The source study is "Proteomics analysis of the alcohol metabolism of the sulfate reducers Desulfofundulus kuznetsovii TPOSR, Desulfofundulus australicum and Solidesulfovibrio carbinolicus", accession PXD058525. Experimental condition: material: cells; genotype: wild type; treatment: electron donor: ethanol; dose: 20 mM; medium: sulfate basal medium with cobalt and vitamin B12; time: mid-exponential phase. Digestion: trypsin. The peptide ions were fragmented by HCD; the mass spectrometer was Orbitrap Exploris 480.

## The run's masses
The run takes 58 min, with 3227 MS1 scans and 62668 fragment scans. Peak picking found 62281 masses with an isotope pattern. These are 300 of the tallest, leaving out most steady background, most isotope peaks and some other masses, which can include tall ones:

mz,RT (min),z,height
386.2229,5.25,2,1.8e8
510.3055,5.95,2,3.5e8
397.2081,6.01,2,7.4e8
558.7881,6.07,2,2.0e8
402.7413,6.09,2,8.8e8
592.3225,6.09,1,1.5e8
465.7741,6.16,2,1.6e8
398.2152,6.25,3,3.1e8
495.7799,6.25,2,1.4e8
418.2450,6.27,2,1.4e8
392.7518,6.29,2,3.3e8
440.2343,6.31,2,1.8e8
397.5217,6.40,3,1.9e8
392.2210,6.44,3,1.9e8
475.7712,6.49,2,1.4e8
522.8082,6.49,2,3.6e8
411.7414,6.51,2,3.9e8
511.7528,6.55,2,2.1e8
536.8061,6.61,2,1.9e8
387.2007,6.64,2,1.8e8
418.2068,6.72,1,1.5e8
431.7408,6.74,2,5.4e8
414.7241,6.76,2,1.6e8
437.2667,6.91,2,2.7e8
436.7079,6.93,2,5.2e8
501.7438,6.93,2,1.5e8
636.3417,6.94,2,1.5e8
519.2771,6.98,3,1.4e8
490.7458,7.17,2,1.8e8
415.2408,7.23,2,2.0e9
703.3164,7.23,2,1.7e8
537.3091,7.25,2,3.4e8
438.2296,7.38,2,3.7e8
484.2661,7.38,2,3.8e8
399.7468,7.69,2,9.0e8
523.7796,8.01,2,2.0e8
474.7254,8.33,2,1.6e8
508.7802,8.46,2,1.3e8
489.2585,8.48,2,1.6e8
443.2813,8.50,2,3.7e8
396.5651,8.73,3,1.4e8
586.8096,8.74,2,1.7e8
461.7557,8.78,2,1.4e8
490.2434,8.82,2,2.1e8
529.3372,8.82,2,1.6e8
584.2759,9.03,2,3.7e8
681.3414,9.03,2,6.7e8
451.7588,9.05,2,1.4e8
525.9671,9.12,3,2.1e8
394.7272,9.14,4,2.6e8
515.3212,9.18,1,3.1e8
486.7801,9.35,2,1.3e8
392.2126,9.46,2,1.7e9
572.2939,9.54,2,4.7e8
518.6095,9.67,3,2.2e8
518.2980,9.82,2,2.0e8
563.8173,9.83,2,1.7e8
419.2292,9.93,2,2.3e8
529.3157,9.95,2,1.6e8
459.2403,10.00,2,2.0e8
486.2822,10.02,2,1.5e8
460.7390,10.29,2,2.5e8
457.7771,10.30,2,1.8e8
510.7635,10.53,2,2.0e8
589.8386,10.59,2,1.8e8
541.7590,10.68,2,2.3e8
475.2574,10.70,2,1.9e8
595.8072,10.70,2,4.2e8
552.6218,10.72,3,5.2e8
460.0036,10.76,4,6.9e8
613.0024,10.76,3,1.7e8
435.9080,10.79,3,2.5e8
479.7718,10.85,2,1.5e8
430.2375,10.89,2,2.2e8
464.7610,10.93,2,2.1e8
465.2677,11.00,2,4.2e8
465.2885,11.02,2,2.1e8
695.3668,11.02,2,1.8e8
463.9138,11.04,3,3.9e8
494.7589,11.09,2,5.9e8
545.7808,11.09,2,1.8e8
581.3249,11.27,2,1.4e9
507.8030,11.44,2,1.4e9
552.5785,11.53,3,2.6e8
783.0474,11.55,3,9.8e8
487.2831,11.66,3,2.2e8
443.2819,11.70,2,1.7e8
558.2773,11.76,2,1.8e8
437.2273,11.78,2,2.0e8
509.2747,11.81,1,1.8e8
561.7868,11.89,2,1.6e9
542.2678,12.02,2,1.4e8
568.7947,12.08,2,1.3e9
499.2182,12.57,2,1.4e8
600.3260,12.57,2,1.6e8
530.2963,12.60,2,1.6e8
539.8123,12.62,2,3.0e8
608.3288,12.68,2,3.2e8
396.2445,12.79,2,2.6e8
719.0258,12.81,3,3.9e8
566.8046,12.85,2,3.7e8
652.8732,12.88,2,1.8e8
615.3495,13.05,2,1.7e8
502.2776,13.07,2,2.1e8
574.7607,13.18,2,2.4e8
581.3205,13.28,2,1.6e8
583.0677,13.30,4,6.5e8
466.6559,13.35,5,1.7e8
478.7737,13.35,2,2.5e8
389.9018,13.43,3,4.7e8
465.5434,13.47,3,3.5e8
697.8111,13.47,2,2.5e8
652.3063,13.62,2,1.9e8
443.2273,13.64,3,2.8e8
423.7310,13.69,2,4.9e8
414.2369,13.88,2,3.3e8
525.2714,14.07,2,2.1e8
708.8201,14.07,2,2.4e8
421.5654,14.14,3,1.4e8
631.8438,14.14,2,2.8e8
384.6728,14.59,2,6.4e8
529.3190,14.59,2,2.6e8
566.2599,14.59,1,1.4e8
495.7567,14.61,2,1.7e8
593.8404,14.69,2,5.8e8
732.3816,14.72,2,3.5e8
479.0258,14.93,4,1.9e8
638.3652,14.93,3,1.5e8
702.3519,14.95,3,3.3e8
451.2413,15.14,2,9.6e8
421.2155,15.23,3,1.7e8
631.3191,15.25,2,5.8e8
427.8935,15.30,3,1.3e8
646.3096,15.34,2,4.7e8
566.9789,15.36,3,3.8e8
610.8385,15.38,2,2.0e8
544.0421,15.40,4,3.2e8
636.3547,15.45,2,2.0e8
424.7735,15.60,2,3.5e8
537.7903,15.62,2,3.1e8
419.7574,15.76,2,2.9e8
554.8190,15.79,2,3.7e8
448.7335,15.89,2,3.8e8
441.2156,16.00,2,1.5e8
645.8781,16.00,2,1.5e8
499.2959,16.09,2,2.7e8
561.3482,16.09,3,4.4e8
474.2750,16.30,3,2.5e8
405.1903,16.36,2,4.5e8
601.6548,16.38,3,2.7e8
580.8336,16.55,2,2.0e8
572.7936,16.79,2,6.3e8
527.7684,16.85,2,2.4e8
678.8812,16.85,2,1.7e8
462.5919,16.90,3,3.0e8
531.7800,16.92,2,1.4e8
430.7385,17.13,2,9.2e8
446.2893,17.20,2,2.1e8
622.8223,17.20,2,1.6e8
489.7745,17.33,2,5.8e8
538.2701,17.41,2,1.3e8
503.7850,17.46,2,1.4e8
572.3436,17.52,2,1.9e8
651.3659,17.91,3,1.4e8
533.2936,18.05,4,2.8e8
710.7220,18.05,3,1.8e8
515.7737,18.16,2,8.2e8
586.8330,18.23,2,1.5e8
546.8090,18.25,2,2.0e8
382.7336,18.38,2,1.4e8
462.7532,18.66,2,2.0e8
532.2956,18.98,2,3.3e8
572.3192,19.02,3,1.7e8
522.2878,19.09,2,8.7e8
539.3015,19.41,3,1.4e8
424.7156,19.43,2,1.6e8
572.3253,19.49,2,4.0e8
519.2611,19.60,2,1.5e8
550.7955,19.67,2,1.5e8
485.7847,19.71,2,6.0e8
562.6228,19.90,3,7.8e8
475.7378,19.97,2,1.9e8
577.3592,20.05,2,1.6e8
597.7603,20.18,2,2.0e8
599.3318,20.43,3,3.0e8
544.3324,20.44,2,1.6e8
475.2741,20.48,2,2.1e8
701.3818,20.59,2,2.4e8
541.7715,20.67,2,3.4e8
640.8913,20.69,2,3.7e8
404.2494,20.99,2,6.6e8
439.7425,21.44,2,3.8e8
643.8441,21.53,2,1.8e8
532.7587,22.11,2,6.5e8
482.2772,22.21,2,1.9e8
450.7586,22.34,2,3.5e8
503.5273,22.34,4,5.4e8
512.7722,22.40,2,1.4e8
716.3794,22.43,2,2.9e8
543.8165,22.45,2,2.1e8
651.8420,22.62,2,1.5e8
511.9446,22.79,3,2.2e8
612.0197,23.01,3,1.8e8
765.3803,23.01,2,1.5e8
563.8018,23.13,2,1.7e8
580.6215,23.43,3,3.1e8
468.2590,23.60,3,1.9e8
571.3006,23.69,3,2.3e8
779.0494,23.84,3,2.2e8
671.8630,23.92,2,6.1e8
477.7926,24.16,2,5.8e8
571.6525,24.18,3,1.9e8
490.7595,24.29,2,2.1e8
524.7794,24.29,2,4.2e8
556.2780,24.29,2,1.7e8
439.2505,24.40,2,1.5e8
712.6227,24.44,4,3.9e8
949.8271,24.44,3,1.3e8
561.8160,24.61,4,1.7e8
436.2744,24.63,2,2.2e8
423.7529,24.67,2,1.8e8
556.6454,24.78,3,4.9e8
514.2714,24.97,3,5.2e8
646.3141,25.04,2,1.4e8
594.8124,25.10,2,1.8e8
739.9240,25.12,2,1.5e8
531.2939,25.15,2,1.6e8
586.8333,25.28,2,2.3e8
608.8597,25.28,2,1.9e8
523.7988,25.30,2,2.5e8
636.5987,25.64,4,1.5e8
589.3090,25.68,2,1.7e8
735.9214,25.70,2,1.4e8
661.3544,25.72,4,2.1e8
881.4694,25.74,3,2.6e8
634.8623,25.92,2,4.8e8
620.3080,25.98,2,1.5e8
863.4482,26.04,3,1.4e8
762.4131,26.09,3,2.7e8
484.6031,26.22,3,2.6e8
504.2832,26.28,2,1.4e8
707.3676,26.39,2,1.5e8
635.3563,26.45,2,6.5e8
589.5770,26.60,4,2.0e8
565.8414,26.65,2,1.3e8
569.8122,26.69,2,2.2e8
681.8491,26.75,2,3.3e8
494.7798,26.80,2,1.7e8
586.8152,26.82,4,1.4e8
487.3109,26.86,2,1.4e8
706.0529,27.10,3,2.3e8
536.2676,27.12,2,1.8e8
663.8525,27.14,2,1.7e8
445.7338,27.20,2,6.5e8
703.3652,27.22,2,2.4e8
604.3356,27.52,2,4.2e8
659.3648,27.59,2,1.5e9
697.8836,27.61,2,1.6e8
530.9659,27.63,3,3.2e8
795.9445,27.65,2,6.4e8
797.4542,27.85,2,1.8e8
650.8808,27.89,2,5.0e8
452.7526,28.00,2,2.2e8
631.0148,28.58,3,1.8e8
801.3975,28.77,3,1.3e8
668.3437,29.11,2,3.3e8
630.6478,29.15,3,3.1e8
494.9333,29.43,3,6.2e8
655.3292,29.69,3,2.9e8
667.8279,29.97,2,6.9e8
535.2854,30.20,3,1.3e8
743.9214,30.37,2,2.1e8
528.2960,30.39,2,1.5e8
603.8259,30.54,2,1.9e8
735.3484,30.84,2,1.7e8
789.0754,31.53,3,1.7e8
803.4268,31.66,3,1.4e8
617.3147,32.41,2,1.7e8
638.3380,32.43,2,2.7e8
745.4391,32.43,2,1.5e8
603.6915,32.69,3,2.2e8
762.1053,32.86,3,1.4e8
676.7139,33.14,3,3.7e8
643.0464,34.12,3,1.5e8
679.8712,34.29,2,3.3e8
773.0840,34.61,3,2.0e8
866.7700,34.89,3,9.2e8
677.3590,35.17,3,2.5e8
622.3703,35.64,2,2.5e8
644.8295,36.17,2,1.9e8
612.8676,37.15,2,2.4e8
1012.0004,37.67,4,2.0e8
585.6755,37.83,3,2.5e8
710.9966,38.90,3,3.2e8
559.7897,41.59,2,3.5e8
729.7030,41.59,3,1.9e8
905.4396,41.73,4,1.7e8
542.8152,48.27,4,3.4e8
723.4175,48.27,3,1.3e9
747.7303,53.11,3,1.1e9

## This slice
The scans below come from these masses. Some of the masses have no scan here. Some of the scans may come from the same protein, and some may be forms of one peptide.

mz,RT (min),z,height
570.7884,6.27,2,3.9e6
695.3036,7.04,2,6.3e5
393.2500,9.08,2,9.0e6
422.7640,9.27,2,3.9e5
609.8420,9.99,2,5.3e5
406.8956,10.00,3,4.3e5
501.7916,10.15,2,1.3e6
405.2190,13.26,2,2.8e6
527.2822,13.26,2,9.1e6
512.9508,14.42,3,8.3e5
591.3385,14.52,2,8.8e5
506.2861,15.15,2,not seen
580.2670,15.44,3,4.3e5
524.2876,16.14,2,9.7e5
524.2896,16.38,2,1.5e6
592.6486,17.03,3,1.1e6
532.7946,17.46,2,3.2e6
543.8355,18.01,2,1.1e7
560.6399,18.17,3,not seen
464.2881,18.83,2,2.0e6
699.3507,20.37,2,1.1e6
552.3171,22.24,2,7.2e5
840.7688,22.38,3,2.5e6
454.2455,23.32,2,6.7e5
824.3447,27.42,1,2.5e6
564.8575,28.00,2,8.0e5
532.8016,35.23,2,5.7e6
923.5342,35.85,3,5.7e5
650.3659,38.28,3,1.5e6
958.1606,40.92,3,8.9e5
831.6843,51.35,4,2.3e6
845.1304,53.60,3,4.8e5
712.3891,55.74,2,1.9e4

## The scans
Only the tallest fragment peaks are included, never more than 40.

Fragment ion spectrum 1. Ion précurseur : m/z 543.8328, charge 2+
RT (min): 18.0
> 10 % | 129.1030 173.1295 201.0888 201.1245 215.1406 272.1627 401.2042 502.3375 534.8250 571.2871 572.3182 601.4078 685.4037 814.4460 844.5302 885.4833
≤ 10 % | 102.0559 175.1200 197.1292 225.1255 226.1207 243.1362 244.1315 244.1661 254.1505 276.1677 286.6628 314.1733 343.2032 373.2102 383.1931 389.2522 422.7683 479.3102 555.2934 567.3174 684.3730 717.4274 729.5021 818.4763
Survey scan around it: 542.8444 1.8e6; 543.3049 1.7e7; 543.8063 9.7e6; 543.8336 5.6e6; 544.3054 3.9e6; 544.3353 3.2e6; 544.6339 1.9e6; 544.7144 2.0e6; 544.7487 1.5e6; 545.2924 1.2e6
Explained peaks:
102.0559	a1
175.1200	y1
215.1406	a2
225.1255	b2-H2O
243.1362	b2
276.1677	y2
389.2522	y3
422.7683	y7(2+)
479.3102	y8(2+)
502.3375	y4
534.8250	prec-H2O(2+)
567.3174	b5-H2O
601.4078	y5
729.5021	y6
844.5302	y7
Proposed sequence: ELDKVILTR
Confidence in the match: near certain, 99%
Protein: Uncharacterized protein (C3Y92_01800, A0A4P6HFZ9, Solidesulfovibrio carbinolicus)
Another precursor seems to contribute: SLAELPQTAR [z=2] - b2 201.1245, b3 272.1627, b4 401.2042, y5 572.3182, y6 685.4037, y7 814.4460, y8 885.4833

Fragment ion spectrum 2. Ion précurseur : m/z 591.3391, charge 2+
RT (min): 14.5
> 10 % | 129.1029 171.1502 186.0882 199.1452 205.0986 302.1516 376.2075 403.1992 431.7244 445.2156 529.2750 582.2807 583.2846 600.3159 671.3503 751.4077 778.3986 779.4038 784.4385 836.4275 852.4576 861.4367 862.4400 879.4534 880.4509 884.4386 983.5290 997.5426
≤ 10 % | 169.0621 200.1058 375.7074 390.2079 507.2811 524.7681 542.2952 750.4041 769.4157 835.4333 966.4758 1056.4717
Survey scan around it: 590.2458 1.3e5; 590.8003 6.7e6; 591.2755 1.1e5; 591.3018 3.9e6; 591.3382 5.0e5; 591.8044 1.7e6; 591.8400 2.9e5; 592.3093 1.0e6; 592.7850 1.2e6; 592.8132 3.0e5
Explained peaks:
171.1502	a2
199.1452	b2
200.1058	AAG internal
529.2750	y5
583.2846	y6-NH3
600.3159	y6
671.3503	y7
784.4385	y8
983.5290	y10
Proposed sequence: VVAQLAAGEPAR
Confidence in the match: very likely, 90%
Protein: Class I SAM-dependent methyltransferase (C3Y92_01055, A0A4P6HJD0, Solidesulfovibrio carbinolicus)

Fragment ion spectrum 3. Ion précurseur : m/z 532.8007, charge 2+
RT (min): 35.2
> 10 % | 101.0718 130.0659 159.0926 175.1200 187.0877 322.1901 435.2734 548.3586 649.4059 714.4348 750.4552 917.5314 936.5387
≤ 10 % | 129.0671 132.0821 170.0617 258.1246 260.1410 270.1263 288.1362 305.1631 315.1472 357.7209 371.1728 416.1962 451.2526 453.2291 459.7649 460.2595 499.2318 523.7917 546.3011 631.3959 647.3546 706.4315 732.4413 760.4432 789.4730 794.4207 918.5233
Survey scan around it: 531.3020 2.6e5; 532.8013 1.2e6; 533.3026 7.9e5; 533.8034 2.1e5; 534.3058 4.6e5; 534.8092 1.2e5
Explained peaks:
101.0718	a2
129.0671	b2
159.0926	immonium W
175.1200	y1
258.1246	AW internal
260.1410	WT-CO internal
270.1263	WT-H2O internal
288.1362	WT internal
305.1631	y2-NH3
315.1472	b3
322.1901	y2
416.1962	b4
435.2734	y3
459.7649	y7-H2O(2+)
460.2595	y7-NH3(2+)
499.2318	b5-H2O
523.7917	prec-H2O(2+)
548.3586	y4
631.3959	y5-H2O
649.4059	y5
732.4413	y6-H2O
750.4552	y6
918.5233	y7-H2O
936.5387	y7
Proposed sequence: GAWTTIIFR
Confidence in the match: near certain, 99%
Protein: Uncharacterized protein (C3Y92_01800, A0A4P6HFZ9, Solidesulfovibrio carbinolicus)

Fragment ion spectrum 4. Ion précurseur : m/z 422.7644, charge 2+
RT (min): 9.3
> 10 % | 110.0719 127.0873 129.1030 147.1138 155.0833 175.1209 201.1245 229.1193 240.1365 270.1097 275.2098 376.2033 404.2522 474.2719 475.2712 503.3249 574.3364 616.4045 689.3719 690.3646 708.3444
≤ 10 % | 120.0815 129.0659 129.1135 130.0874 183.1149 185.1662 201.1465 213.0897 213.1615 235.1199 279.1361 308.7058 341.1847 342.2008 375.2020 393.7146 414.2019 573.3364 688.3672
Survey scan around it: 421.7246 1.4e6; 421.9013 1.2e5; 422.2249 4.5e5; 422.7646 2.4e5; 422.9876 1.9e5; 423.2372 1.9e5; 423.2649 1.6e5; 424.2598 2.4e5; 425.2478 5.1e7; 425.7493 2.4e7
Explained peaks:
129.1030	y1-H2O
130.0874	y1-NH3
147.1138	y1
201.1245	a2
229.1193	b2
275.2098	y2
308.7058	y5(2+)
342.2008	b3
404.2522	y3
503.3249	y4
616.4045	y5
Proposed sequence: DILVEKK
Confidence in the match: very likely, 85%
Protein: Glycosyltransferase (C3Y92_04540, A0A4P6HN43, Solidesulfovibrio carbinolicus)
Another precursor seems to contribute: GPDVVAER [z=2] - b2 155.0833, y1 175.1209, b3 270.1097, y3 375.2020, y4 474.2719, y5 573.3364, y6 688.3672

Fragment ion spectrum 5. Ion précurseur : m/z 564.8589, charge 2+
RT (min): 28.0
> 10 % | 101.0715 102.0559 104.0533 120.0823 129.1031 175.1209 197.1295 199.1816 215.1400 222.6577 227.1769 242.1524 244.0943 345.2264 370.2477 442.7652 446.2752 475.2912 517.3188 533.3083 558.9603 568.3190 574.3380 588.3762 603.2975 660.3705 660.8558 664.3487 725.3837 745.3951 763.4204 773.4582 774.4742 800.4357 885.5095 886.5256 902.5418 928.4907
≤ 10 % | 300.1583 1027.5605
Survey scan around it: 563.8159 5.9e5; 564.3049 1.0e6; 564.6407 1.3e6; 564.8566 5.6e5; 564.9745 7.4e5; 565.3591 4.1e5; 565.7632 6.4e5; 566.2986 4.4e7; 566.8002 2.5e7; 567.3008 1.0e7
Explained peaks:
101.0715	immonium Q
129.1031	y1-H2O
199.1816	a2
227.1769	b2
442.7652	y8-H2O(2+)
475.2912	y4
588.3762	y5
774.4742	y7
885.5095	y8-NH3
902.5418	y8
Proposed sequence: LLQSVINLTK
Confidence in the match: very likely, 90%
Protein: XRE family transcriptional regulator (C3Y92_15800, A0A4P6HPJ7, Solidesulfovibrio carbinolicus)
Another precursor seems to contribute: KLQFGPEQVMSTVAR [z=3] - y1 175.1209, y3 345.2264, b3 370.2477, y4 446.2752, b4 517.3188, y5 533.3083, b5 574.3380, y6 664.3487, y7 763.4204, b7 800.4357, b8 928.4907, b9 1027.5605

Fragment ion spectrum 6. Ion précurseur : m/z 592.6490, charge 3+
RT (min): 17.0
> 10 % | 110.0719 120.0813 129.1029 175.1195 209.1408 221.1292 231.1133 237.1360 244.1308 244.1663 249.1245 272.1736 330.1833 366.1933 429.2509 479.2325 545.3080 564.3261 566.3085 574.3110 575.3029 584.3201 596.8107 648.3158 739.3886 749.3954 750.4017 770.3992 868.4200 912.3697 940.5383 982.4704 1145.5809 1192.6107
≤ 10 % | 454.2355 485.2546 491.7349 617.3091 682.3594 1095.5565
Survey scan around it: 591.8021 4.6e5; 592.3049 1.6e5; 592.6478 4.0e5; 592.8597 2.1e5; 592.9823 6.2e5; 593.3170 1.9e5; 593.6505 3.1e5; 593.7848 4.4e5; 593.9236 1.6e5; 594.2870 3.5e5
Explained peaks:
110.0719	immonium H
120.0813	immonium F
175.1195	y1
209.1408	a2
221.1292	FT-CO internal
231.1133	FT-H2O internal
237.1360	b2
249.1245	FT internal
330.1833	y3-NH3
366.1933	b3-H2O
485.2546	b4
491.7349	y9(2+)
545.3080	y5
566.3085	b5-H2O
584.3201	b5
596.8107	y11(2+)
648.3158	PLNEGH internal
682.3594	y6
739.3886	y7
770.3992	y14(2+)
868.4200	y8
982.4704	y9
1095.5565	y10
1192.6107	y11
Proposed sequence: HVFTVPLNEGHPTTAR
Confidence in the match: near certain, 99%
Protein: Class I SAM-dependent methyltransferase (C3Y92_01055, A0A4P6HJD0, Solidesulfovibrio carbinolicus)

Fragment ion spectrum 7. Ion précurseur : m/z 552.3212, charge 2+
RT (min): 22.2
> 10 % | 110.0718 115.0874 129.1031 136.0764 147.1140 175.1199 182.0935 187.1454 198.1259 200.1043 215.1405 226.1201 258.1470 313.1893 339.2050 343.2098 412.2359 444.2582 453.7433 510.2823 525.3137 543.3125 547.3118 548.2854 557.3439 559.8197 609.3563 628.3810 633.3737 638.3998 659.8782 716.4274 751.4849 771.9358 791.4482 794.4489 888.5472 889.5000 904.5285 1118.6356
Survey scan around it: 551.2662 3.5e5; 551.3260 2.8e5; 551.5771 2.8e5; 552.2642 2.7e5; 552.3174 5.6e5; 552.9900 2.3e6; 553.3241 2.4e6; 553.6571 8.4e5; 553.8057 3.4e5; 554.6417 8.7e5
Explained peaks:
136.0764	immonium Y
175.1199	y1
182.0935	b2-H2O
200.1043	b2
313.1893	b3
343.2098	y3
444.2582	y4
543.3125	prec-H2O(2+)
557.3439	y5
628.3810	y6
791.4482	y7
904.5285	y8
Proposed sequence: QALYALTPAR
Confidence in the match: very likely, 90%
Protein: NADH dehydrogenase (Quinone) subunit G (nuoG, A0A4V0YR27, Solidesulfovibrio carbinolicus)
Another precursor seems to contribute: PQITVTEHLLLHQK [z=3] - y1 147.1140, b2 226.1201, b3 339.2050, y3 412.2359, y4 525.3137, y5 638.3998, y6 751.4849, y7 888.5472, y9 1118.6356

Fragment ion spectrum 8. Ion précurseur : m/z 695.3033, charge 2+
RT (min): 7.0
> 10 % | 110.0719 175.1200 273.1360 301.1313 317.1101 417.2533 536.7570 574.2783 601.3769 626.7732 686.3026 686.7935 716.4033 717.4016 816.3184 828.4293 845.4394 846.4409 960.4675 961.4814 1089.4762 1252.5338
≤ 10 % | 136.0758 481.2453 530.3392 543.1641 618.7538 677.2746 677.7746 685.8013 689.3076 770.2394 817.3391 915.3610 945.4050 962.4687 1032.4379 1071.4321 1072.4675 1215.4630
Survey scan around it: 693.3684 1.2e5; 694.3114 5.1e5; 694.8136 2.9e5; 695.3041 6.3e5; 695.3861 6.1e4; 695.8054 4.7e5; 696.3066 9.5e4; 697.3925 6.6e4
Explained peaks:
110.0719	immonium H
136.0758	immonium Y
175.1200	y1
273.1360	a2
301.1313	b2
574.2783	y4
626.7732	y10(2+)
686.3026	prec-H2O(2+)
686.7935	prec-NH3(2+)
689.3076	y5
816.3184	b7
945.4050	y7
1032.4379	y8
1089.4762	y9
1215.4630	b10
1252.5338	y10
Proposed sequence: HYGSQQDHFDR
Confidence in the match: near certain, 99%
Protein: Transketolase (C3Y92_20410, A0A4P6HQP4, Solidesulfovibrio carbinolicus)

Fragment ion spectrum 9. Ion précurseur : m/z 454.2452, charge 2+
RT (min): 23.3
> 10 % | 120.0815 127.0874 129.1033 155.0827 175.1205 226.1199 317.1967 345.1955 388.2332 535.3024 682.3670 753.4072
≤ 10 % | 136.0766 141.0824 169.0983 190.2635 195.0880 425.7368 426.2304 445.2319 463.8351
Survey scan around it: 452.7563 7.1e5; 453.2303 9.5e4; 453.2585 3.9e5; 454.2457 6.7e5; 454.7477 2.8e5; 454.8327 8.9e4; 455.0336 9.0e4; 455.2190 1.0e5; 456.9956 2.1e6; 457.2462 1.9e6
Explained peaks:
120.0815	immonium F
127.0874	a2
155.0827	b2
169.0983	PA internal
175.1205	y1
226.1199	b3
317.1967	y3
388.2332	y4
425.7368	y8(2+)
535.3024	y5
682.3670	y6
753.4072	y7
Proposed sequence: GPAFFAAAR
Confidence in the match: near certain, 99%
Protein: NADH dehydrogenase (Quinone) subunit G (nuoG, A0A4V0YR27, Solidesulfovibrio carbinolicus)

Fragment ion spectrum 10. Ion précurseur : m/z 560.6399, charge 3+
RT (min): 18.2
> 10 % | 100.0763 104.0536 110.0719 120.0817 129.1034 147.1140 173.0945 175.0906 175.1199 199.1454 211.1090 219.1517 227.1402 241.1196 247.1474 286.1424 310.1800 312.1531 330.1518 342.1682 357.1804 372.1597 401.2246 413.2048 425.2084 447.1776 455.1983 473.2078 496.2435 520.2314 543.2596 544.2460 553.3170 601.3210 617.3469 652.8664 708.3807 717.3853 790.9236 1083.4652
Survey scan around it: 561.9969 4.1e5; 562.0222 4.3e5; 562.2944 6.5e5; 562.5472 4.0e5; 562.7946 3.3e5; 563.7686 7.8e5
Explained peaks:
110.0719	immonium H
120.0817	immonium F
175.1199	y1
219.1517	a2
247.1474	b2
553.3170	y10(2+)
617.3469	y11(2+)
652.8664	y12(2+)
708.3807	y13-H2O(2+)
717.3853	y13(2+)
790.9236	y14(2+)
Proposed sequence: VFEAQAAGPLHDRLR
Confidence in the match: very likely, 90%
Protein: Class I SAM-dependent methyltransferase (C3Y92_01055, A0A4P6HJD0, Solidesulfovibrio carbinolicus)

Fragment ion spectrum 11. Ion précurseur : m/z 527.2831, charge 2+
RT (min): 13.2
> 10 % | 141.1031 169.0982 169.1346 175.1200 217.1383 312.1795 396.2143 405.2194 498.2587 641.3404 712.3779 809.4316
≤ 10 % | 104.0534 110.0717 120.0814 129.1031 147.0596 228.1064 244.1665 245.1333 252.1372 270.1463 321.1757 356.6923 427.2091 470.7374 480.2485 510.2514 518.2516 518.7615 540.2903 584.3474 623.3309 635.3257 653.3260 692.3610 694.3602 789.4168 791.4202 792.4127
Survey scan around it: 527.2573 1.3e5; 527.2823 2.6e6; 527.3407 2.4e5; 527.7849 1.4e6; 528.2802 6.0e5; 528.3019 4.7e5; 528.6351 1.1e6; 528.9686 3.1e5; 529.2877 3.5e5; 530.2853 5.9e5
Explained peaks:
104.0534	immonium M
110.0717	immonium H
141.1031	PA-CO internal
169.0982	PA internal
175.1200	y1
217.1383	a2
245.1333	b2
252.1372	PAT-H2O internal
270.1463	PAT internal
312.1795	y2
321.1757	y5(2+)
356.6923	y6(2+)
396.2143	y7-H2O(2+)
405.2194	y7(2+)
427.2091	y3
470.7374	y8(2+)
498.2587	PATLD internal
540.2903	y4
623.3309	y5-H2O
641.3404	y5
712.3779	y6
791.4202	y7-H2O
809.4316	y7
Proposed sequence: LMPATLDHR
Confidence in the match: near certain, 99%
Protein: Transketolase (C3Y92_20410, A0A4P6HQP4, Solidesulfovibrio carbinolicus)

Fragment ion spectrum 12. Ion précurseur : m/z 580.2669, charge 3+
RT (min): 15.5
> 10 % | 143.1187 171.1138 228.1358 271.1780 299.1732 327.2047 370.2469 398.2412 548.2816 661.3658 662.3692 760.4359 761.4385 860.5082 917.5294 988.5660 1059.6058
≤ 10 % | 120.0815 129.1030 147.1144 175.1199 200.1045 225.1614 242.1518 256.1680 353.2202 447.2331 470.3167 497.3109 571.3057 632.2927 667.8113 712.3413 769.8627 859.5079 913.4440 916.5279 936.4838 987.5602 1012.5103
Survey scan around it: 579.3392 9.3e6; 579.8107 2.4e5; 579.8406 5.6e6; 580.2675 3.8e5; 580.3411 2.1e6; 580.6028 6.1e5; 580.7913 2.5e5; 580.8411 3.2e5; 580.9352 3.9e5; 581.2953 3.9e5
Explained peaks:
120.0815	immonium F
175.1199	y1
632.2927	y11(2+)
667.8113	y12(2+)
712.3413	y6
769.8627	y14(2+)
Proposed sequence: EAGFAGLDEHAAEHER
Confidence in the match: very likely, 90%
Protein: diguanylate cyclase (C3Y92_00810, A0A4P6HH99, Solidesulfovibrio carbinolicus)
Another precursor seems to contribute: VAAGVVITNASR [z=2] - b2 171.1138, b3 242.1518, b4 299.1732, b5 398.2412, y4 447.2331, b6 497.3109, y5 548.2816, y6 661.3658, y7 760.4359, y8 859.5079, y9 916.5279, y10 987.5602

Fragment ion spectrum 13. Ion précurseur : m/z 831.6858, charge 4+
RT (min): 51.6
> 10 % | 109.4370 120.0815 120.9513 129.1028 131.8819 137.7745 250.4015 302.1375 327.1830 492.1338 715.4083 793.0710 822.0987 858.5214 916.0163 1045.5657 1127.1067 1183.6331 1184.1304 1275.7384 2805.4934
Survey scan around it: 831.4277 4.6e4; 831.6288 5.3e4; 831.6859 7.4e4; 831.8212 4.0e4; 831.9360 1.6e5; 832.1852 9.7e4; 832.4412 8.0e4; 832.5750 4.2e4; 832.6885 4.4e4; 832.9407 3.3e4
Explained peaks:
302.1375	b3
858.5214	y15(2+)
916.0163	y16(2+)
1183.6331	y20(2+)
1184.1304	y20(2+)+i
Proposed sequence: AETIDDLTVNYEEDGVMLTKELDKVILTR
Confidence in the match: toss-up, 60%
Protein: Uncharacterized protein (C3Y92_01800, A0A4P6HFZ9, Solidesulfovibrio carbinolicus), if the peptide is right

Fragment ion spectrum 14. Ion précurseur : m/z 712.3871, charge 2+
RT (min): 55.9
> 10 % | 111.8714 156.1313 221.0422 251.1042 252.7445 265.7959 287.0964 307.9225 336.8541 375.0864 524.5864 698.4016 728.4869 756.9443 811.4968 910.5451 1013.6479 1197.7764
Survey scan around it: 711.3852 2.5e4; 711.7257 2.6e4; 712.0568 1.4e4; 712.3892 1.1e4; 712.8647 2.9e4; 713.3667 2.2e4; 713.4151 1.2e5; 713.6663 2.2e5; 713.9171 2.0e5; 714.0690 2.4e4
Explained peaks: none
Proposed sequence: no peptide assigned

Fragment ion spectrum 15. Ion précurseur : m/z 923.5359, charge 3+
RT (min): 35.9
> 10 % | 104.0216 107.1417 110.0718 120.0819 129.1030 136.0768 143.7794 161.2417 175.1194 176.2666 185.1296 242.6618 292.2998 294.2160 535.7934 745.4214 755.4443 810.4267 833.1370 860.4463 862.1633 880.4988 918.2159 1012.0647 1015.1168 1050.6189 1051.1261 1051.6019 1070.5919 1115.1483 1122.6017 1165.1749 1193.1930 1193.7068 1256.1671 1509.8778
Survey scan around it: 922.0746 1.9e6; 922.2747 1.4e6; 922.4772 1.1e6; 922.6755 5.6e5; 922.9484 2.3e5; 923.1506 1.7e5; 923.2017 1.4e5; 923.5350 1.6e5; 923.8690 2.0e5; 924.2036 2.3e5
Explained peaks:
110.0718	immonium H
175.1194	y1
185.1296	b2
535.7934	y10(2+)
745.4214	y7
755.4443	y14(2+)
860.4463	y8
862.1633	y25(3+)
880.4988	y16(2+)
1015.1168	y19(2+)
1050.6189	y20(2+)
1051.1261	y20(2+)+i
1070.5919	y10
1115.1483	y21(2+)
1193.1930	y23(2+)
1509.8778	y14
Proposed sequence: LAAQGVEAGVLHLPTIKPLDAEAVLSR
Confidence in the match: very likely, 90%
Protein: Transketolase (C3Y92_20410, A0A4P6HQP4, Solidesulfovibrio carbinolicus)

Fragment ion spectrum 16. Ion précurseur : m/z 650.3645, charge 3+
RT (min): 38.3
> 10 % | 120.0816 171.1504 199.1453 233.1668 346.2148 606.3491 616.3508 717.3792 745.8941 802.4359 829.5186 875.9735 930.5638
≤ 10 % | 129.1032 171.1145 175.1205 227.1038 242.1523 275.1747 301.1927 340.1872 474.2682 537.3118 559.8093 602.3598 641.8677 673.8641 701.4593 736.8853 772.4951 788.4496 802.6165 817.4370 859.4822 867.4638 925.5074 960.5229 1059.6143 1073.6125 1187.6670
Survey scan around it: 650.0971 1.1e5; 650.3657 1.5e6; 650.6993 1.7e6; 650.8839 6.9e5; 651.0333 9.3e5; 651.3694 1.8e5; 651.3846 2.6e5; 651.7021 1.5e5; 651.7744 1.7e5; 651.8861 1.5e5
Explained peaks:
120.0816	immonium F
171.1504	a2
175.1205	y1
199.1453	b2
346.2148	b3
559.8093	y10(2+)
606.3491	y4
616.3508	y11(2+)
673.8641	y12(2+)
717.3792	y13(2+)
736.8853	y14-H2O(2+)
745.8941	y14(2+)
802.4359	y15(2+)
817.4370	y6-NH3
867.4638	y16-NH3(2+)
875.9735	y16(2+)
925.5074	y17(2+)
Proposed sequence: VVFIGSDLGAGVLDQFRR
Confidence in the match: near certain, 99%
Protein: Transketolase (C3Y92_20410, A0A4P6HQP4, Solidesulfovibrio carbinolicus)
Another precursor seems to contribute: IGAETGASILLGAK [z=2] - b2 171.1145, b3 242.1523, y3 275.1747, y7 701.4593, y8 772.4951, y9 829.5186, y10 930.5638, y11 1059.6143, y13 1187.6670

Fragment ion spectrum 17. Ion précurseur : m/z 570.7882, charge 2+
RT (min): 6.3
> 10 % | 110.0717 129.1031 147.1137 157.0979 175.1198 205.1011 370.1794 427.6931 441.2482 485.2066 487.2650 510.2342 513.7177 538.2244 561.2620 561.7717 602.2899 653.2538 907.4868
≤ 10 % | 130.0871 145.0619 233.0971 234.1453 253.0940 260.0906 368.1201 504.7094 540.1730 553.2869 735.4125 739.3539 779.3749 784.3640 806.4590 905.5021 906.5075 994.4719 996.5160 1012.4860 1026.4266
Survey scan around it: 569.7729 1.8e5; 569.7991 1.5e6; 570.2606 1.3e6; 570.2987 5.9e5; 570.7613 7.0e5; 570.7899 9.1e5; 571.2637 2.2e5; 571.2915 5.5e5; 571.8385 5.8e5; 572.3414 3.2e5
Explained peaks:
129.1031	y1-H2O
130.0871	y1-NH3
145.0619	b2
147.1137	y1
234.1453	y2
260.0906	b3
441.2482	y7(2+)
779.3749	b7
994.4719	b9
996.5160	y8
Proposed sequence: SGDTYRVQSK
Confidence in the match: near certain, 99%
Protein: Uncharacterized protein (C3Y92_01800, A0A4P6HFZ9, Solidesulfovibrio carbinolicus)
Another precursor seems to contribute: LGDDHDPTNR [z=2] - y1 175.1198, y4 487.2650, y5 602.2899, b6 653.2538, y6 739.3539, y9 1026.4266

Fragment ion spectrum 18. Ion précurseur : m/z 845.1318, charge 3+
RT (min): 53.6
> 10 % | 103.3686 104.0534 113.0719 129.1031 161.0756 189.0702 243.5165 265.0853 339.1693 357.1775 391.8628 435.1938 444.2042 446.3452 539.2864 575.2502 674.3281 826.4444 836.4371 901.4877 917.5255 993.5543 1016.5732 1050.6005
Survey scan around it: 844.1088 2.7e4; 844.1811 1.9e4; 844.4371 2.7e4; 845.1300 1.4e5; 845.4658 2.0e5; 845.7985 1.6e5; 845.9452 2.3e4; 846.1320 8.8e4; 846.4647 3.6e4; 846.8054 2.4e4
Explained peaks: none
Proposed sequence: no confident match

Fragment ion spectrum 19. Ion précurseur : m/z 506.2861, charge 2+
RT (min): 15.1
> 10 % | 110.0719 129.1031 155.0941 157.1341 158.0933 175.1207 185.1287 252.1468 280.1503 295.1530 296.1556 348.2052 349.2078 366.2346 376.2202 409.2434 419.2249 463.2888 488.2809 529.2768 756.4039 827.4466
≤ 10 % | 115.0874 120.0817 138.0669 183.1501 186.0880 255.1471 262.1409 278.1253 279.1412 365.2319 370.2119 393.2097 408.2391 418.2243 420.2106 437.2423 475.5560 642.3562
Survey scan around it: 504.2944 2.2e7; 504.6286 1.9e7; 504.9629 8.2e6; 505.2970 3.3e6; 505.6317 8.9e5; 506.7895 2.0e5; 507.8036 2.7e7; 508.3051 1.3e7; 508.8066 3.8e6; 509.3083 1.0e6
Explained peaks:
157.1341	a2
158.0933	y1-NH3
175.1207	y1
185.1287	b2
370.2119	b4
529.2768	y4
642.3562	y5
756.4039	y6
827.4466	y7
Proposed sequence: ALANIPQER
Confidence in the match: near certain, 99%
Protein: histidine kinase (C3Y92_15990, A0A4P6HT87, Solidesulfovibrio carbinolicus)

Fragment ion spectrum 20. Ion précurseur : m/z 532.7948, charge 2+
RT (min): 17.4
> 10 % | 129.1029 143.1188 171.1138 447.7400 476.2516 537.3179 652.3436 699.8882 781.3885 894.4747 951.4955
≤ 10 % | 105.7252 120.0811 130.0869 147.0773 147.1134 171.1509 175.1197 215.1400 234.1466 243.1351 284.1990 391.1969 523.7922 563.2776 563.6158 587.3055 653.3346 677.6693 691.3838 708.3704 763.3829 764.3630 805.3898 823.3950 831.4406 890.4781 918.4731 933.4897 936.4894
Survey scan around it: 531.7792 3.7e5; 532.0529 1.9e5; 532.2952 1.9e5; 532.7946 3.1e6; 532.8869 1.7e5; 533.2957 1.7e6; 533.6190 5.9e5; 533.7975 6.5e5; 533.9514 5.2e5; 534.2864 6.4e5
Explained peaks:
120.0811	immonium F
129.1029	y1-H2O
130.0869	y1-NH3
143.1188	a2
147.1134	y1
171.1138	b2
215.1400	LE-CO internal
234.1466	y2
243.1351	LE internal
284.1990	b3
391.1969	y6(2+)
447.7400	y7(2+)
476.2516	y8(2+)
523.7922	prec-H2O(2+)
537.3179	y4
652.3436	y5
763.3829	y6-H2O
764.3630	y6-NH3
781.3885	y6
831.4406	b7
890.4781	a8
894.4747	y7
918.4731	b8
933.4897	y8-H2O
951.4955	y8
Proposed sequence: IGLEDRFSK
Confidence in the match: near certain, 99%
Protein: Transketolase (C3Y92_20410, A0A4P6HQP4, Solidesulfovibrio carbinolicus)

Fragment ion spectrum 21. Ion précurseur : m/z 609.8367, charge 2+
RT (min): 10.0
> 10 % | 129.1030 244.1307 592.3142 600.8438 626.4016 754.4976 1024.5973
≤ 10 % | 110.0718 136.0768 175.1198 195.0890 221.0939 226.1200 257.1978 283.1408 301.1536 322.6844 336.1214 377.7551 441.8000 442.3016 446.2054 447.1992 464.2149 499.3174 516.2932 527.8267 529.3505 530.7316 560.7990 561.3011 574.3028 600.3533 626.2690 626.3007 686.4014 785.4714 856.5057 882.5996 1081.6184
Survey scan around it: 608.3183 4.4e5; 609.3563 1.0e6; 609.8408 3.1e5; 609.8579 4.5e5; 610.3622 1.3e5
Explained peaks:
110.0718	immonium H
175.1198	y1
195.0890	b2
516.2932	y5
600.8438	prec-H2O(2+)
686.4014	y7
785.4714	y8
856.5057	y9
1024.5973	y11
1081.6184	y12
Proposed sequence: HGPAAVAVVGGQR
Confidence in the match: very likely, 90%
Protein: NADH dehydrogenase (Quinone) subunit G (nuoG, A0A4V0YR27, Solidesulfovibrio carbinolicus)
Another precursor seems to contribute: YGDKKPLAGLR [z=2] - b2 221.0939, b3 336.1214, b4 464.2149, y5 529.3505, b5 592.3142, y6 626.4016, y7 754.4976, y8 882.5996

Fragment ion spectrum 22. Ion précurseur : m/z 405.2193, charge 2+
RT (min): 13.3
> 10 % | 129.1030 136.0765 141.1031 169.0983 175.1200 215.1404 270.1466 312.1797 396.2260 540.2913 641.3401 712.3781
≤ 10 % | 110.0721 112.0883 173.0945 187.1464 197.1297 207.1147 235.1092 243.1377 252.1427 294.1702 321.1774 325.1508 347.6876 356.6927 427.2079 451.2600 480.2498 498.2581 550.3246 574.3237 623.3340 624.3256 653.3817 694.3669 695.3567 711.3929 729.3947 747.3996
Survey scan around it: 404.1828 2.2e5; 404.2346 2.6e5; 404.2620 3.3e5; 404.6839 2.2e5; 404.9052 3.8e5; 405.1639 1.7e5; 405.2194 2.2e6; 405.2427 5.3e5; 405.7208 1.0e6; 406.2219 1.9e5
Against scan 11, this peptide measures about 244.13 Da lighter. The two peak together, so the shorter may have broken off the longer in the ion source. Recurring here: scan 11's y1, y2, y3, y4, y5, y5(2+), y6 and y6(2+).
Explained peaks:
110.0721	immonium H
112.0883	immonium R-NH3
141.1031	a2
169.0983	b2
173.0945	AT internal
175.1200	y1
187.1464	TL-CO internal
197.1297	TL-H2O internal
215.1404	TL internal
270.1466	b3
294.1702	y2-H2O
312.1797	y2
321.1774	y5(2+)
347.6876	y6-H2O(2+)
356.6927	y6(2+)
427.2079	y3
480.2498	b5-H2O
498.2581	b5
540.2913	y4
623.3340	y5-H2O
641.3401	y5
694.3669	y6-H2O
695.3567	y6-NH3
712.3781	y6
Proposed sequence: PATLDHR
Confidence in the match: near certain, 99%
Protein: Transketolase (C3Y92_20410, A0A4P6HQP4, Solidesulfovibrio carbinolicus)

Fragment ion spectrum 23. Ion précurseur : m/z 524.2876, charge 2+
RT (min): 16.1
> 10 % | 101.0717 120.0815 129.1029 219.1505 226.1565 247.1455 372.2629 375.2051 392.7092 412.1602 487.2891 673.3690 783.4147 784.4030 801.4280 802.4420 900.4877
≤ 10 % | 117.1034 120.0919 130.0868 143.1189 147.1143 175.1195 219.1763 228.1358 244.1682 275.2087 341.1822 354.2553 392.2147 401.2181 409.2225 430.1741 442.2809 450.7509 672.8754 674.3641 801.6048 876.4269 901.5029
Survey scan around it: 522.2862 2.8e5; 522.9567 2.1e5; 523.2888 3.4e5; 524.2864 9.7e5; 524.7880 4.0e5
Explained peaks:
101.0717	immonium Q
120.0815	immonium F
129.1029	y1-H2O
130.0868	y1-NH3
147.1143	y1
219.1505	a2
226.1565	PK internal
228.1358	VQ internal
247.1455	b2
275.2087	y2
341.1822	DPK internal
372.2629	y3
375.2051	b3
392.2147	y6-H2O(2+)
392.7092	y6-NH3(2+)
401.2181	y6(2+)
430.1741	QWD internal
450.7509	y7(2+)
487.2891	y4
673.3690	y5
783.4147	y6-H2O
784.4030	y6-NH3
801.4280	y6
900.4877	y7
Proposed sequence: FVQWDPKK
Confidence in the match: near certain, 99%
Protein: Uncharacterized protein (C3Y92_01800, A0A4P6HFZ9, Solidesulfovibrio carbinolicus)

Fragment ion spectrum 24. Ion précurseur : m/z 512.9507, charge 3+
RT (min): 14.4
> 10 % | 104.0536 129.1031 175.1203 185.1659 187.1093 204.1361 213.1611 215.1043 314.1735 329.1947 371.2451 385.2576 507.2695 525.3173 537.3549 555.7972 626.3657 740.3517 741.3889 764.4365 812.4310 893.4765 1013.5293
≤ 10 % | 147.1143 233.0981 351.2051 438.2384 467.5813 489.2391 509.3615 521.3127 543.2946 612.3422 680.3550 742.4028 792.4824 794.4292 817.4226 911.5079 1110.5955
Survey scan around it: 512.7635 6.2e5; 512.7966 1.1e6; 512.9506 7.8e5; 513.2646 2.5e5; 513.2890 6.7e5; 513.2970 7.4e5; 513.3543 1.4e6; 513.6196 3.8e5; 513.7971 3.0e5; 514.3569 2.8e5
Explained peaks:
175.1203	y1
187.1093	a2
215.1043	b2
314.1735	b3
371.2451	y3
507.2695	y9(2+)
543.2946	y5
555.7972	y10(2+)
612.3422	y11(2+)
680.3550	y6
817.4226	y7
1013.5293	y9
1110.5955	y10
Proposed sequence: VDVLPPVHHGDPVR
Confidence in the match: near certain, 99%
Protein: Class I SAM-dependent methyltransferase (C3Y92_01055, A0A4P6HJD0, Solidesulfovibrio carbinolicus)
Another precursor seems to contribute: MEDKGIFGK [z=2] - y1 147.1143, y2 204.1361, y3 351.2051, y5 521.3127, y7 764.4365, y8 893.4765

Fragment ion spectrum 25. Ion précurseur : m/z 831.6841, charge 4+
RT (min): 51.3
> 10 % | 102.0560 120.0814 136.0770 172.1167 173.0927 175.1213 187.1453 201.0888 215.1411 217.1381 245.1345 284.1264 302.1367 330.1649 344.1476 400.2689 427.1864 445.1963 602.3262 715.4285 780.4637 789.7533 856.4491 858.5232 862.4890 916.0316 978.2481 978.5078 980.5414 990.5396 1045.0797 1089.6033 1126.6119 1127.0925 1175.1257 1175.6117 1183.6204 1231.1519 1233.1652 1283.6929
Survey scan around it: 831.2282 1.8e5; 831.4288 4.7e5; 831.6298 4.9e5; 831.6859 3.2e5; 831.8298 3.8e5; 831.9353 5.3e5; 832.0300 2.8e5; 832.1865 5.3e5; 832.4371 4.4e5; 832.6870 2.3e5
Explained peaks:
102.0560	immonium E
136.0770	immonium Y
173.0927	a2
175.1213	y1
187.1453	TI-CO internal
201.0888	b2
215.1411	TI internal
217.1381	ML-CO internal
245.1345	ML internal
284.1264	b3-H2O
302.1367	b3
344.1476	IDD internal
445.1963	TIDD internal
780.4637	y13(2+)
858.5232	y15(2+)
916.0316	y16(2+)
980.5414	y17(2+)
1045.0797	y18(2+)
1126.6119	y19(2+)
1175.1257	y20-NH3(2+)
1183.6204	y20(2+)
1233.1652	y21(2+)
1283.6929	y22(2+)
Proposed sequence: AETIDDLTVNYEEDGVMLTKELDKVILTR
Confidence in the match: very likely, 90%
Protein: Uncharacterized protein (C3Y92_01800, A0A4P6HFZ9, Solidesulfovibrio carbinolicus)

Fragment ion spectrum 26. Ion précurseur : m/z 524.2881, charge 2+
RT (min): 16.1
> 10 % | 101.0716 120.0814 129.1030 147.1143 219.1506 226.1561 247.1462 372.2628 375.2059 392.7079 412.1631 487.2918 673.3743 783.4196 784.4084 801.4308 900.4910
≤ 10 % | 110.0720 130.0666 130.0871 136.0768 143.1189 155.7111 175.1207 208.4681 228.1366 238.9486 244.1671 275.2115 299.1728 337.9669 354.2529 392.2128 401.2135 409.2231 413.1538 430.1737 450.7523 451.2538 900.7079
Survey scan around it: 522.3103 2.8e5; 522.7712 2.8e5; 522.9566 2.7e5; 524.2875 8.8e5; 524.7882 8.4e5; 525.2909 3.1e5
The same precursor as scan 23 and at about the same time. The peaks in common include that scan's y2, y3, y4, y5, y6, y6(2+), y7 and y7(2+).
Explained peaks:
101.0716	immonium Q
120.0814	immonium F
129.1030	y1-H2O
130.0871	y1-NH3
147.1143	y1
219.1506	a2
226.1561	PK internal
228.1366	VQ internal
247.1462	b2
275.2115	y2
354.2529	y3-H2O
372.2628	y3
375.2059	b3
392.2128	y6-H2O(2+)
392.7079	y6-NH3(2+)
401.2135	y6(2+)
430.1737	QWD internal
450.7523	y7(2+)
487.2918	y4
673.3743	y5
783.4196	y6-H2O
784.4084	y6-NH3
801.4308	y6
900.4910	y7
Proposed sequence: FVQWDPKK
Confidence in the match: near certain, 99%
Protein: Uncharacterized protein (C3Y92_01800, A0A4P6HFZ9, Solidesulfovibrio carbinolicus)

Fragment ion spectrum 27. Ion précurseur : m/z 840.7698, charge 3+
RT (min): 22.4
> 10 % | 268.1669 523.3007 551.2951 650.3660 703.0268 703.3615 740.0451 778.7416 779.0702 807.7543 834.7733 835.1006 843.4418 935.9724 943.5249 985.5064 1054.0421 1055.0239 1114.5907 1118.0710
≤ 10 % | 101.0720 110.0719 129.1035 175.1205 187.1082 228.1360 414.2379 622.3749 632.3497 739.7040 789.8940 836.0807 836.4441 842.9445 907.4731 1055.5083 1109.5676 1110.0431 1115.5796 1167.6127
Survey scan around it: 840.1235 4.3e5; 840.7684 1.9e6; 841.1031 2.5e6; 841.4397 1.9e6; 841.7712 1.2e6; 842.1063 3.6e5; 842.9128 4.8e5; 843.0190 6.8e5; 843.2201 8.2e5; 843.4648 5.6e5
Explained peaks:
101.0720	immonium Q
110.0719	immonium H
175.1205	y1
187.1082	b2
228.1360	VQ internal
268.1669	b3-H2O
414.2379	b4
523.3007	a5
551.2951	b5
622.3749	a6
632.3497	b6-H2O
650.3660	b6
778.7416	y21(3+)
779.0702	y21(3+)+i
834.7733	prec-H2O(3+)
835.1006	prec-NH3(3+)
836.4441	b8
842.9445	y15(2+)
843.4418	y15(2+)+i
907.4731	y16(2+)
935.9724	y17(2+)
943.5249	y8
985.5064	y18(2+)
1054.0421	y19(2+)
1109.5676	y20-NH3(2+)
1114.5907	y10
1118.0710	y20(2+)
1167.6127	y21(2+)
Proposed sequence: VSVQHVGEIERGDGNPTLQSLER
Confidence in the match: very likely, 90%
Protein: XRE family transcriptional regulator (C3Y92_15800, A0A4P6HPJ7, Solidesulfovibrio carbinolicus)

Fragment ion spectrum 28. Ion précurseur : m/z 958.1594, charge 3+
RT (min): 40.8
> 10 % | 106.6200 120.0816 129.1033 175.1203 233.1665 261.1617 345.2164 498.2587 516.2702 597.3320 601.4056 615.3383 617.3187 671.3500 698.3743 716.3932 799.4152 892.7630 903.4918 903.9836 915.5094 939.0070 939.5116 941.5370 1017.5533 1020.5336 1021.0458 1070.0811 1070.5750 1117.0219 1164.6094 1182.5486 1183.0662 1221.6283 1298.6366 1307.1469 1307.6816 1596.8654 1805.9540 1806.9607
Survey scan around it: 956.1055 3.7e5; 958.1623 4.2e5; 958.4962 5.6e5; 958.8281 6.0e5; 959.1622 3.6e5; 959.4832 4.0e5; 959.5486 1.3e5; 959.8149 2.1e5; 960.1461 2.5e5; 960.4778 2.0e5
Explained peaks:
120.0816	immonium F
175.1203	y1
233.1665	a2
261.1617	b2
601.4056	y5
903.4918	y16(2+)
939.0070	y17(2+)
1017.5533	y9
1020.5336	y18(2+)
1070.0811	y19(2+)
1805.9540	y16
1806.9607	y16+i
Proposed sequence: FIGNGGGMVYAPLGPTHWATEDLSILR
Confidence in the match: very likely, 90%
Protein: Transketolase (C3Y92_20410, A0A4P6HQP4, Solidesulfovibrio carbinolicus)

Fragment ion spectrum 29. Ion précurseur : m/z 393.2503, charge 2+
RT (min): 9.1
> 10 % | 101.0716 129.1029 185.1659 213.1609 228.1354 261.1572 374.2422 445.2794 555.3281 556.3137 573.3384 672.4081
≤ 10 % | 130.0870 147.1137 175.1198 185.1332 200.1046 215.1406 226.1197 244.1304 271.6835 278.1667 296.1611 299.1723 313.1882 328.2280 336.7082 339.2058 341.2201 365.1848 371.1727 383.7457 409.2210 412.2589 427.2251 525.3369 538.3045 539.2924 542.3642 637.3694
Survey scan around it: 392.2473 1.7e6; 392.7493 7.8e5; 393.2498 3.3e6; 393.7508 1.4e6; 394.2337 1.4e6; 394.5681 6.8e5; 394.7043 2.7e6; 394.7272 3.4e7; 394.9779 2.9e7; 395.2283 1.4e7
Explained peaks:
101.0716	immonium Q
129.1029	y1-H2O
130.0870	y1-NH3
147.1137	y1
185.1659	a2
200.1046	QA internal
213.1609	b2
228.1354	VQ internal
244.1304	y2-NH3
261.1572	y2
299.1723	VQA internal
313.1882	QAL internal
336.7082	y6(2+)
341.2201	b3
374.2422	y3
412.2589	b4
445.2794	y4
525.3369	b5
556.3137	y5-NH3
573.3384	y5
672.4081	y6
Proposed sequence: IVQALNK
Confidence in the match: near certain, 99%
Protein: Uncharacterized protein (C3Y92_01800, A0A4P6HFZ9, Solidesulfovibrio carbinolicus)

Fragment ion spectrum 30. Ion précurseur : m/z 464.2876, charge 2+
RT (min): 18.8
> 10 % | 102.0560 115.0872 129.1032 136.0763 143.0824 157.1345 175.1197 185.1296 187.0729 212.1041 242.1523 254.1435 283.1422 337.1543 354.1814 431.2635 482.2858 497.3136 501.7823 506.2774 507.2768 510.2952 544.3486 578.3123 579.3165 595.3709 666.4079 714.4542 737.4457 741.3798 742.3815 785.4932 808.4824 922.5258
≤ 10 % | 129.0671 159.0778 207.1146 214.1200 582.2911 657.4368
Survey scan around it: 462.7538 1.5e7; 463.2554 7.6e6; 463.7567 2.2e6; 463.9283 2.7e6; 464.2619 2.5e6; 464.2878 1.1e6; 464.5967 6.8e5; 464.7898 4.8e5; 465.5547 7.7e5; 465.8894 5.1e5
Explained peaks:
115.0872	a2
129.1032	y1-H2O
143.0824	b2
214.1200	b3
431.2635	y5
497.3136	b6
544.3486	y6
657.4368	y7
714.4542	y8
785.4932	y9
Proposed sequence: AAAGLLAAAAK
Confidence in the match: near certain, 99%
Protein: NADH dehydrogenase (Quinone) subunit G (nuoG, A0A4V0YR27, Solidesulfovibrio carbinolicus)
Another precursor seems to contribute: LAGEPNAAAIGHLR [z=3] - y1 175.1197, b2 185.1296, b3 242.1523, y4 482.2858, b6 582.2911, y5 595.3709, y6 666.4079, y7 737.4457, y8 808.4824, y9 922.5258

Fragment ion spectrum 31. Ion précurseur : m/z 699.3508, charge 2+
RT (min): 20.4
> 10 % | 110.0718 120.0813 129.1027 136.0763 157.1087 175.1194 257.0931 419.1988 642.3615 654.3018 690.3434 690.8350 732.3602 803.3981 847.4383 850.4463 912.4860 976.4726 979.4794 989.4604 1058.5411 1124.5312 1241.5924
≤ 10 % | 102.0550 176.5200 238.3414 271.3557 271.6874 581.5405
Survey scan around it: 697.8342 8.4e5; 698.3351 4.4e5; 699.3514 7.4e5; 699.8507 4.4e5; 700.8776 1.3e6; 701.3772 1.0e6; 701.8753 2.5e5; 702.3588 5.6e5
Explained peaks:
102.0550	immonium E
120.0813	immonium F
136.0763	immonium Y
157.1087	y1-H2O
175.1194	y1
419.1988	b3
690.3434	prec-H2O(2+)
690.8350	prec-NH3(2+)
732.3602	b6
803.3981	b7
850.4463	y8
979.4794	y9
989.4604	b9
1241.5924	y11
Proposed sequence: RFDEALAGEYAR
Confidence in the match: near certain, 99%
Protein: diguanylate cyclase (C3Y92_00810, A0A4P6HH99, Solidesulfovibrio carbinolicus)

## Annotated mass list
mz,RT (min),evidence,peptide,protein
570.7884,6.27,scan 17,SGDTYRVQSK,Uncharacterized protein (A0A4P6HFZ9)
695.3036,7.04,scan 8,HYGSQQDHFDR,Transketolase (A0A4P6HQP4)
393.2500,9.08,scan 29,IVQALNK,Uncharacterized protein (A0A4P6HFZ9)
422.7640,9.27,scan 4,DILVEKK,Glycosyltransferase (A0A4P6HN43)
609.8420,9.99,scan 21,HGPAAVAVVGGQR,nuoG
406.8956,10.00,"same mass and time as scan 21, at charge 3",HGPAAVAVVGGQR,nuoG
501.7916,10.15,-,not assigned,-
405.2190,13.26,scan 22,PATLDHR,Transketolase (A0A4P6HQP4)
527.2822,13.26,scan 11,LMPATLDHR,Transketolase (A0A4P6HQP4)
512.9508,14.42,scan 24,VDVLPPVHHGDPVR,Class I SAM-dependent methyltransferase (A0A4P6HJD0)
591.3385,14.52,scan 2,VVAQLAAGEPAR,Class I SAM-dependent methyltransferase (A0A4P6HJD0)
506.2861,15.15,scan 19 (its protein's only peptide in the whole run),ALANIPQER,histidine kinase (A0A4P6HT87) (rests on one peptide)
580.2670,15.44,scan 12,EAGFAGLDEHAAEHER,diguanylate cyclase (A0A4P6HH99)
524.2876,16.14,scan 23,FVQWDPKK,Uncharacterized protein (A0A4P6HFZ9)
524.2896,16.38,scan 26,FVQWDPKK,Uncharacterized protein (A0A4P6HFZ9)
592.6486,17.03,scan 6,HVFTVPLNEGHPTTAR,Class I SAM-dependent methyltransferase (A0A4P6HJD0)
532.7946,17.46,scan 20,IGLEDRFSK,Transketolase (A0A4P6HQP4)
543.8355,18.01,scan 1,ELDKVILTR,Uncharacterized protein (A0A4P6HFZ9)
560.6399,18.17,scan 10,VFEAQAAGPLHDRLR,Class I SAM-dependent methyltransferase (A0A4P6HJD0)
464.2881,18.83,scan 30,AAAGLLAAAAK,nuoG
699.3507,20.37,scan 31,RFDEALAGEYAR,diguanylate cyclase (A0A4P6HH99)
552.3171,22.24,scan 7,QALYALTPAR,nuoG
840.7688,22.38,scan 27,VSVQHVGEIERGDGNPTLQSLER,XRE family transcriptional regulator (A0A4P6HPJ7)
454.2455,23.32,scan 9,GPAFFAAAR,nuoG
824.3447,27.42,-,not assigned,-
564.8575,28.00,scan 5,LLQSVINLTK,XRE family transcriptional regulator (A0A4P6HPJ7)
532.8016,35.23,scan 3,GAWTTIIFR,Uncharacterized protein (A0A4P6HFZ9)
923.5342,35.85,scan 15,LAAQGVEAGVLHLPTIKPLDAEAVLSR,Transketolase (A0A4P6HQP4)
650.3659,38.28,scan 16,VVFIGSDLGAGVLDQFRR,Transketolase (A0A4P6HQP4)
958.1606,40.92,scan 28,FIGNGGGMVYAPLGPTHWATEDLSILR,Transketolase (A0A4P6HQP4)
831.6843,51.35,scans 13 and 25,AETIDDLTVNYEEDGVMLTKELDKVILTR,Uncharacterized protein (A0A4P6HFZ9)
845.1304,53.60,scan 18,not assigned,-
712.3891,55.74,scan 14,not assigned,-

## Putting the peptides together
- Scans 1, 3, 17, 23, 25, 26 and 29: 6 peptides of Uncharacterized protein (C3Y92_01800, A0A4P6HFZ9, Solidesulfovibrio carbinolicus). These scans cover residues 2-47, 63-72 and 84-90 of its 99 residues. Scan 13 may belong here too.
- Scans 2, 6, 10 and 24: 4 peptides of Class I SAM-dependent methyltransferase (C3Y92_01055, A0A4P6HJD0, Solidesulfovibrio carbinolicus). These scans cover residues 57-68, 82-96, 168-183 and 192-205 of its 282 residues.
- Scans 5 and 27: 2 peptides of XRE family transcriptional regulator (C3Y92_15800, A0A4P6HPJ7, Solidesulfovibrio carbinolicus). These scans cover residues 32-54 and 97-106 of its 113 residues.
- Scans 7, 9, 21 and 30: 4 peptides of NADH dehydrogenase (Quinone) subunit G (nuoG, A0A4V0YR27, Solidesulfovibrio carbinolicus). These scans cover residues 293-303, 305-317, 337-345 and 352-361 of its 791 residues.
- Scans 8, 11, 15, 16, 20, 22 and 28: 7 peptides of Transketolase (C3Y92_20410, A0A4P6HQP4, Solidesulfovibrio carbinolicus). These scans cover residues 19-36, 96-122, 141-149, 203-229 and 270-289 of its 312 residues.
- Scans 12 and 31: 2 peptides of diguanylate cyclase (C3Y92_00810, A0A4P6HH99, Solidesulfovibrio carbinolicus). These scans cover residues 386-397 and 621-636 of its 693 residues.